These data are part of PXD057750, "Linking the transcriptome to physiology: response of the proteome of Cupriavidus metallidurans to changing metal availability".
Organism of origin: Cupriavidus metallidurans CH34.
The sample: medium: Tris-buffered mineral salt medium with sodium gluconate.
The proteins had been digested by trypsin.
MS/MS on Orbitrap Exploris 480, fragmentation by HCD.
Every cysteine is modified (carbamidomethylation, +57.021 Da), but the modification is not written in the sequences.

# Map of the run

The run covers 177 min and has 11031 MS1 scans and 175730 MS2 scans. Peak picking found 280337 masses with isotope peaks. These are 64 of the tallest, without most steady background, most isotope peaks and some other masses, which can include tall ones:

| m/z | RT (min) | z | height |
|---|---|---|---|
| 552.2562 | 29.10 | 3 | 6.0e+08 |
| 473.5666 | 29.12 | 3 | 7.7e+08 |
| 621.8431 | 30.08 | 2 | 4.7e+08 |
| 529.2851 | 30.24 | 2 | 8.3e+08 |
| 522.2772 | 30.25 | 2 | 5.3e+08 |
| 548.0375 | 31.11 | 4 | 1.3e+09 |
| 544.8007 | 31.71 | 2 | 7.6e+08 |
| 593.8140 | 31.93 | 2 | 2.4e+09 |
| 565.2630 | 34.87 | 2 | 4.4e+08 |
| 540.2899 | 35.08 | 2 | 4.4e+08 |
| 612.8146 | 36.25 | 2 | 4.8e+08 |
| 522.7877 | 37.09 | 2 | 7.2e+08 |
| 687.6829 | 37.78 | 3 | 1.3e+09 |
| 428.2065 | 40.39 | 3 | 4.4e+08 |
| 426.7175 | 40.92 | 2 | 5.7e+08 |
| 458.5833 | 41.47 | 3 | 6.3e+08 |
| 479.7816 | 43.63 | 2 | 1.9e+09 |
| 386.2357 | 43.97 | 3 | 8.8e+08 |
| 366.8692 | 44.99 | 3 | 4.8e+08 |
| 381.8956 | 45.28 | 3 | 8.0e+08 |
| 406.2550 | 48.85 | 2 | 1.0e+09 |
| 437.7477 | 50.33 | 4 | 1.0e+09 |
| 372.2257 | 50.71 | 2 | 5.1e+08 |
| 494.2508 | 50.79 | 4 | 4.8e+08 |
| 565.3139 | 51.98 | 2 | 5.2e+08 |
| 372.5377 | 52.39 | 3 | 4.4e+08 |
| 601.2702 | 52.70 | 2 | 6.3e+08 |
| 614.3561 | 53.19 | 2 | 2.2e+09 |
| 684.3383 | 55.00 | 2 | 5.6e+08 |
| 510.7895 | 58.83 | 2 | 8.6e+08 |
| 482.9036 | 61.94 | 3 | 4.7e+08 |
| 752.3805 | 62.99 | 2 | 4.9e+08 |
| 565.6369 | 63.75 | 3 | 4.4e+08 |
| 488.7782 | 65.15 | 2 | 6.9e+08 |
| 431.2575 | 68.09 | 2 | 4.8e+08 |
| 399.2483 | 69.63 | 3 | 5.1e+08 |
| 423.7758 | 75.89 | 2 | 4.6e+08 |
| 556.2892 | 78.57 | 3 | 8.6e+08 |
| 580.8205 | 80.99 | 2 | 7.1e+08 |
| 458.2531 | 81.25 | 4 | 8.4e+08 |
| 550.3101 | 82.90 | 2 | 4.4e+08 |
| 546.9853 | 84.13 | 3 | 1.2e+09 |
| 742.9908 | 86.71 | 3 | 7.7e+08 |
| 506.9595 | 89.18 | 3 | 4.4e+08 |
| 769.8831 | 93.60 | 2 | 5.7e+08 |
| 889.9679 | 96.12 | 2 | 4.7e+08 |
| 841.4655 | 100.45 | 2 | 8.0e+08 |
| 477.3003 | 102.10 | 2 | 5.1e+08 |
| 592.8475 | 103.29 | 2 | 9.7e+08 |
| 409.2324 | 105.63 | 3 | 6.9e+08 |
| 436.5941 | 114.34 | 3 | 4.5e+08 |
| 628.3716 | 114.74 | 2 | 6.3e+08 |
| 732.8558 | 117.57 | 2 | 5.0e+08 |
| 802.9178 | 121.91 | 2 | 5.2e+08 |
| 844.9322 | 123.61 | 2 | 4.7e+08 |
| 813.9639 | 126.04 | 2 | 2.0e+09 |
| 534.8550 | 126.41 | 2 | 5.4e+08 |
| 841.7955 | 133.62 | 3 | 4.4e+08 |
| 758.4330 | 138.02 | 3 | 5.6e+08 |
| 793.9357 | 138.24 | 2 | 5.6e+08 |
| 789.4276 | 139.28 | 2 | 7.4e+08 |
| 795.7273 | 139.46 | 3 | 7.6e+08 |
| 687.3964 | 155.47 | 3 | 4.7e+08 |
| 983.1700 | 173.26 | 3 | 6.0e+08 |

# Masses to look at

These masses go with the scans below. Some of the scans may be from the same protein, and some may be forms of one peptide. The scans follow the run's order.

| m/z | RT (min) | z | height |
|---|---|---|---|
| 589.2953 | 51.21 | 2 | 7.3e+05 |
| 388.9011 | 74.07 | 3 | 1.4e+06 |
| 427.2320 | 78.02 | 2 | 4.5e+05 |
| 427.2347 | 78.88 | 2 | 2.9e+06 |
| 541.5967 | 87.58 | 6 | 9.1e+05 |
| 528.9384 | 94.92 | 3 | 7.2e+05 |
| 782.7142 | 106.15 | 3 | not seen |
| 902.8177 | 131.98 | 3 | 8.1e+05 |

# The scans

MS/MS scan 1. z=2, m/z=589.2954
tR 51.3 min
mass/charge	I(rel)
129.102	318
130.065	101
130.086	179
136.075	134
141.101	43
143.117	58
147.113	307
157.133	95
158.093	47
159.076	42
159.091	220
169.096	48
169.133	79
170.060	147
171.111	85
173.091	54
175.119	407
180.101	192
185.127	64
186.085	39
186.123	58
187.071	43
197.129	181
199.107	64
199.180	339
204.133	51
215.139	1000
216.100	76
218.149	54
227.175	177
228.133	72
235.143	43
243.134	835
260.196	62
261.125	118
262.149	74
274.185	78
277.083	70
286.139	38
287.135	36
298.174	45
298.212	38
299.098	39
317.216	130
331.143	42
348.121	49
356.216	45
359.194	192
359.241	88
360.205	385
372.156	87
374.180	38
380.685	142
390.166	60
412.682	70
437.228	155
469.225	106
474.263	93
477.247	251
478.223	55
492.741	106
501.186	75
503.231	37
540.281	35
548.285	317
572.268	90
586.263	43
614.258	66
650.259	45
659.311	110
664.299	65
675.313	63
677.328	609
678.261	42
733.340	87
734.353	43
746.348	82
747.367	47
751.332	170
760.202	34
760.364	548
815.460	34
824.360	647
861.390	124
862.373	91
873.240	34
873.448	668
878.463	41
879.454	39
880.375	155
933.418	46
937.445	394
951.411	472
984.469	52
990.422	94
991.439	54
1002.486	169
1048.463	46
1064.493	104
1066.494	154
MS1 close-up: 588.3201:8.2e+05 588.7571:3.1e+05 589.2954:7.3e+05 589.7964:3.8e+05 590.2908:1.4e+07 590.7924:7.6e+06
Matched peaks: 951.411 y8, 175.119 y1, 199.180 a2, 159.091 imm. W, 227.175 b2, 751.332 y6, 880.375 y7, 1064.493 y9, 862.373 y7-H2O, 262.149 y2, 664.299 y5, 478.223 y4, 158.093 y1-NH3, 298.212 b3
Possible identities:
* ILAESWSESR (confidence 99%)
Protein: Glycoside hydrolase, family 15 (Rmet_0356, Q1LRI4)
Likely co-fragmented peptide: LEIM[Oxidation]EACGIK, 2+, precursor 590.29. Ions: 147.113 y1, 243.134 b2, 260.196 y2, 317.216 y3, 356.216 b3, 477.247 y4, 548.285 y5, 677.328 y6, 824.360 y7, 937.445 y8

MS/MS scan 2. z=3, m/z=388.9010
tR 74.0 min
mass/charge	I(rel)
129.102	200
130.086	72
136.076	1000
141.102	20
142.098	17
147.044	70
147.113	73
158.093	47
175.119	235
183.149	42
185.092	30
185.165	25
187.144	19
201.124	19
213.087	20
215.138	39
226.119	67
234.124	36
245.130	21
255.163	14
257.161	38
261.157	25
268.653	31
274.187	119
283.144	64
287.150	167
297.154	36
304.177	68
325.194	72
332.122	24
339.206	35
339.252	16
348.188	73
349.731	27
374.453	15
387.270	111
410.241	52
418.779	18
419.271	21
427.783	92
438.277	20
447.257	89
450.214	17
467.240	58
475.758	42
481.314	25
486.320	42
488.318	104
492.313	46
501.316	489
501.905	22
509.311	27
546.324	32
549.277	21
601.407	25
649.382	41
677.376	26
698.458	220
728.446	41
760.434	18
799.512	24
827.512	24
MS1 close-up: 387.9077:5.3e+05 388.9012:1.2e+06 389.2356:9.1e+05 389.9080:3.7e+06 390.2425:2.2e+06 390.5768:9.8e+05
Matched peaks: 136.076 imm. Y, 501.316 y8++, 175.119 y1, 698.458 y6, 274.187 y2, 387.270 y3, 488.318 y4, 427.783 y7++, 304.177 internal FR, 283.144 a2, 467.240 b3, 158.093 y1-NH3, 492.313 y8-H2O++, 649.382 a5, 215.138 internal LT, 257.161 y2-NH3, 234.124 b3++, 349.731 y6++, 677.376 b5, 601.407 y5, 419.271 y7-NH3++, 187.144 internal LT-CO, 418.779 y7-H2O++, 450.214 b3-NH3
Possible identities:
* YFRPLTLVR (confidence 99%)
Protein: Glycoside hydrolase, family 15 (Rmet_0356, Q1LRI4)

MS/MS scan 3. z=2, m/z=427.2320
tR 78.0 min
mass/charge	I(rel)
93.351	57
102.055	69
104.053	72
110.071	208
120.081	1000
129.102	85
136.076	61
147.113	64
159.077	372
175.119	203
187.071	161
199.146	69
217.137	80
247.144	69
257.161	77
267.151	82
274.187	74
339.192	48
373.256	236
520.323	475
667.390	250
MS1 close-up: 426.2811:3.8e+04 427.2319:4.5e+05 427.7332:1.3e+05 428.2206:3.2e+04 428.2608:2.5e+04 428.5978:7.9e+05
Matched peaks: 120.081 imm. F, 520.323 y4, 159.077 a2, 667.390 y5, 373.256 y3, 175.119 y1, 187.071 b2, 257.161 y2-NH3, 274.187 y2, 199.146 internal VV, 247.144 internal FV
Possible identities:
* DAFFVVR (confidence 99%)
Protein: Glycoside hydrolase, family 15 (Rmet_0356, Q1LRI4)

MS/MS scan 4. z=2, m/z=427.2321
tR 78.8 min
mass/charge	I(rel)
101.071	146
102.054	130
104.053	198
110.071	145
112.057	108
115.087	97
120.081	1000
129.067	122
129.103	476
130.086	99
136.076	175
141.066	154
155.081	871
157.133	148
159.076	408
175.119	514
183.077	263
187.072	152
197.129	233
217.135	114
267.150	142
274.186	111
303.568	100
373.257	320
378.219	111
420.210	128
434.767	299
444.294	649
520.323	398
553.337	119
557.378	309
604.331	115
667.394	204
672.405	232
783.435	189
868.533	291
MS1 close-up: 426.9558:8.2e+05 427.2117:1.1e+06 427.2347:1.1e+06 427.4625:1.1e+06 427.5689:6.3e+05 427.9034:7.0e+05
The same precursor as scan 3. The peaks in common include scan 3's b2, y1, y2, y3, y4 and y5.
Matched peaks: 120.081 imm. F, 175.119 y1, 159.076 a2, 520.323 y4, 373.257 y3, 667.394 y5, 187.072 b2, 274.186 y2
Possible identities:
* DAFFVVR (confidence 98%)
Protein: Glycoside hydrolase, family 15 (Rmet_0356, Q1LRI4)

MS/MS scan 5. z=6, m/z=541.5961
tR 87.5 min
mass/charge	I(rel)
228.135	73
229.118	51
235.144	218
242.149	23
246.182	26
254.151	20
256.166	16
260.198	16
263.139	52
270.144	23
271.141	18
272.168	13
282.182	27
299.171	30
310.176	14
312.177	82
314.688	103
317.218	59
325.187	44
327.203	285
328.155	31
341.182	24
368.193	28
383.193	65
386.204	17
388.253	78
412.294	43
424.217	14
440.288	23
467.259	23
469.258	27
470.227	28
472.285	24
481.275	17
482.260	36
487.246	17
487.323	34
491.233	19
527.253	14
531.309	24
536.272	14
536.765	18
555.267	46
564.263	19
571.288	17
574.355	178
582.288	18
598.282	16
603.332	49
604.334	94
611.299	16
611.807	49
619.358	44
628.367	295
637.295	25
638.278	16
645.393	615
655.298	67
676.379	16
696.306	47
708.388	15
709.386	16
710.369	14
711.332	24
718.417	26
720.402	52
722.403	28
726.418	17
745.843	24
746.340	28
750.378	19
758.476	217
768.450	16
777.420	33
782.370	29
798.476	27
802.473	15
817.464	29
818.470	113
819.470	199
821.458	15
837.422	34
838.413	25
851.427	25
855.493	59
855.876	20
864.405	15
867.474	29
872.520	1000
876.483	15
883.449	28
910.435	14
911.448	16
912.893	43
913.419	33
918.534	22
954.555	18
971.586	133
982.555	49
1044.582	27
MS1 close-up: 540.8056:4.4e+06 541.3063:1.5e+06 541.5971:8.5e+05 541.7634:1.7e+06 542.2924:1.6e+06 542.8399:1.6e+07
Matched peaks: 312.177 y2, 611.807 y11++, 696.306 b12++, 555.267 y10++, 912.893 b16++, 782.370 y6, 470.227 b5, 746.340 b13++ M+1, 711.332 y5, 745.843 b13++, 855.876 b15++, 491.233 y8++, 564.263 y4, 271.141 b3, 864.405 b8, 910.435 y7
Possible identities:
* VGNQAQEHFQHDVYGNVVLGAAQAFHDHR (confidence 90%)
Protein: Glycoside hydrolase, family 15 (Rmet_0356, Q1LRI4)

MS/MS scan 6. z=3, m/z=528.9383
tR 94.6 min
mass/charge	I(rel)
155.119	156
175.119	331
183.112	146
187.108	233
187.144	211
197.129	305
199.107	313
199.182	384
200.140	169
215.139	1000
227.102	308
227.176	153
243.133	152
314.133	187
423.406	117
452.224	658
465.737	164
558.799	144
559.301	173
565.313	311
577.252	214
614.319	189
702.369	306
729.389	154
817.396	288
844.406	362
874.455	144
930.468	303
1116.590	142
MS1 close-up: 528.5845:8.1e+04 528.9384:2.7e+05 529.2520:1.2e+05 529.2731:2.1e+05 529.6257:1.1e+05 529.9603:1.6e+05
Matched peaks: 215.139 a2, 452.224 y4, 175.119 y1, 199.107 internal PE-CO, 565.313 y5, 227.102 internal PE, 702.369 y6, 930.468 y8, 817.396 y7, 187.108 internal SV, 614.319 y11-H2O++, 314.133 internal PES, 559.301 y10++ M+1, 465.737 y8++, 243.133 b2, 558.799 y10++, 1116.590 y10
Possible identities:
* ELPESVLDHLGGYR (confidence 99%)
Protein: Glycoside hydrolase, family 15 (Rmet_0356, Q1LRI4)

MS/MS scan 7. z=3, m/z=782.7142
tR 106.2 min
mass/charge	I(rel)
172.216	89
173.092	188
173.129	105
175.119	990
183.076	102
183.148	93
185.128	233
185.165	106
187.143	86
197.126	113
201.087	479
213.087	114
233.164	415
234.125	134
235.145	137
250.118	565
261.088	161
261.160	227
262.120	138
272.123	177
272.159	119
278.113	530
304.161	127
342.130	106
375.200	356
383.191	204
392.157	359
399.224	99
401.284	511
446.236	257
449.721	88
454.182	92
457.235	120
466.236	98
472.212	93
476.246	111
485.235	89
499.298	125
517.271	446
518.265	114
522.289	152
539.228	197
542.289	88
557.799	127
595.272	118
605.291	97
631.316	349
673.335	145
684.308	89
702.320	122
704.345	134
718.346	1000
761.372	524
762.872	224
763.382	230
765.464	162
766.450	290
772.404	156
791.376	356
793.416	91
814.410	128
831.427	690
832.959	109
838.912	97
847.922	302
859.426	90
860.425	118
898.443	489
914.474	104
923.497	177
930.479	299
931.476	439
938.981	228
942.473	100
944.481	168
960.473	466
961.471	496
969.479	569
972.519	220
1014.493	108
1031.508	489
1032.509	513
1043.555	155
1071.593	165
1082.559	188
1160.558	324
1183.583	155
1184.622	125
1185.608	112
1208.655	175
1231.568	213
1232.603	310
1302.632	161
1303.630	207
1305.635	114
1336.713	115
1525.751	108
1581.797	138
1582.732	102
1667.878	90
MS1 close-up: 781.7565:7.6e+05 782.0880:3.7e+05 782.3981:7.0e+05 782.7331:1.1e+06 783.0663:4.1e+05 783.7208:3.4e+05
Matched peaks: 175.119 y1, 969.479 y9, 250.118 a2, 278.113 b2, 761.372 y7, 898.443 y8, 392.157 b3, 791.376 y15++, 847.922 y16++, 762.872 y14++, 383.191 internal LGPD, 539.228 b4, 1082.559 y10, 261.088 b2-NH3, 704.345 y6, 476.246 y4, 342.130 internal PDE, 605.291 y5, 838.912 y16-H2O++, 485.235 y9++, 449.721 y8++
Possible identities:
* NYNFILGPDETLAHGVEETAR (confidence 99%)
Protein: Glycoside hydrolase, family 15 (Rmet_0356, Q1LRI4)
Likely co-fragmented peptide: MNKGELVSAIAAEAELSNAAAER, 3+, precursor 782.40. Ions: 304.161 y2, 375.200 y3, 446.236 y4, 517.271 y5, 631.316 y6, 673.335 b6, 718.346 y7, 772.404 b7, 831.427 y8, 960.473 y9, 1031.508 y10, 1043.555 b10, 1160.558 y11, 1302.632 y13

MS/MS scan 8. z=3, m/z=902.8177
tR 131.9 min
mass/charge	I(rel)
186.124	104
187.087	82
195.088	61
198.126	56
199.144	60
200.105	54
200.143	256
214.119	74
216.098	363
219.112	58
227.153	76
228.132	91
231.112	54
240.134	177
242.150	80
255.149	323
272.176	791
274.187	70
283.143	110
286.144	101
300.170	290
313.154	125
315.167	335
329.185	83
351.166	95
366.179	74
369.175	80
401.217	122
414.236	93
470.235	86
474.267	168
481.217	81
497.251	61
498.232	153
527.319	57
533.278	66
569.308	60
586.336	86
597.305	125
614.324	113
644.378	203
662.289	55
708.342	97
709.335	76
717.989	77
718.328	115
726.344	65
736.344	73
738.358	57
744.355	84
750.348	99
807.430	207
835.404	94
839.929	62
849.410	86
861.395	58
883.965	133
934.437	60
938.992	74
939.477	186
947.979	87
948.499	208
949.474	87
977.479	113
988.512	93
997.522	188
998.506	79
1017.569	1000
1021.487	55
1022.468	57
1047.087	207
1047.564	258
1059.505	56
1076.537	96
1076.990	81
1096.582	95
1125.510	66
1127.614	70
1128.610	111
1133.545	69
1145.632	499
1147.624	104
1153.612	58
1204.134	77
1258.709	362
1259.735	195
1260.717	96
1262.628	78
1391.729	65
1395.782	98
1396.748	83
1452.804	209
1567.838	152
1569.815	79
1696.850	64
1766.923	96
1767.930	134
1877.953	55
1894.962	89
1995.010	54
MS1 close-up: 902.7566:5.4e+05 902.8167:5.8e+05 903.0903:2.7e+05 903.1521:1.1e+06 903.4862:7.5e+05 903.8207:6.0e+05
Matched peaks: 1017.569 y9, 272.176 a2, 1145.632 y10, 216.098 internal TN, 1258.709 y11, 315.167 internal TNV, 300.170 b2, 1452.804 y13, 807.430 y7, 644.378 y6, 997.522 y18++, 939.477 y17-NH3++, 474.267 y4, 498.232 b4-NH3, 1567.838 y14, 1767.930 y16 M+1, 883.965 y16++, 597.305 b5-NH3, 401.217 b3, 614.324 b5, 1128.610 y10-NH3, 186.124 internal NV-CO, 1395.782 y12, 1766.923 y16, 1096.582 y20++, 988.512 y18-H2O++, 414.236 internal TNVV, 228.132 internal VQ, 1894.962 y17, 947.979 y17++, 586.336 a5, 242.150 internal IQ, 1204.134 y22++, 938.992 y17-H2O++, 214.119 internal NV, 1127.614 y10-H2O, 839.929 y15-NH3++, 497.251 b4-H2O, 195.088 internal GH, 199.144 internal VV, 1153.612 y21++, 1877.953 y17-NH3
Possible identities:
* WLTNVVVQAQDGHIQPLYGIGLER (confidence 99%)
Protein: Glycoside hydrolase, family 15 (Rmet_0356, Q1LRI4)

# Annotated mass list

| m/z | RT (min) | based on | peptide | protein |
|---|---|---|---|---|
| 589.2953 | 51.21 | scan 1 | ILAESWSESR | Glycoside hydrolase, family 15 (Q1LRI4) |
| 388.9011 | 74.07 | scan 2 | YFRPLTLVR | Glycoside hydrolase, family 15 (Q1LRI4) |
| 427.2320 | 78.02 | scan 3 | DAFFVVR | Glycoside hydrolase, family 15 (Q1LRI4) |
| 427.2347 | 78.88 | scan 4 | DAFFVVR | Glycoside hydrolase, family 15 (Q1LRI4) |
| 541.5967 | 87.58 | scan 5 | VGNQAQEHFQHDVYGNVVLGAAQAFHDHR | Glycoside hydrolase, family 15 (Q1LRI4) |
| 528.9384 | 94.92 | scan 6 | ELPESVLDHLGGYR | Glycoside hydrolase, family 15 (Q1LRI4) |
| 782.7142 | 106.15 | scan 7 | NYNFILGPDETLAHGVEETAR | Glycoside hydrolase, family 15 (Q1LRI4) |
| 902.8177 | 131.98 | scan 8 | WLTNVVVQAQDGHIQPLYGIGLER | Glycoside hydrolase, family 15 (Q1LRI4) |

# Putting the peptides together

- Scans 1, 2, 3, 4, 5, 6, 7 and 8: 7 peptides of Glycoside hydrolase, family 15 (Rmet_0356, Q1LRI4). These scans cover residues 127-135, 201-221, 293-299, 316-353, 360-388 and 470-479 of its 620 residues.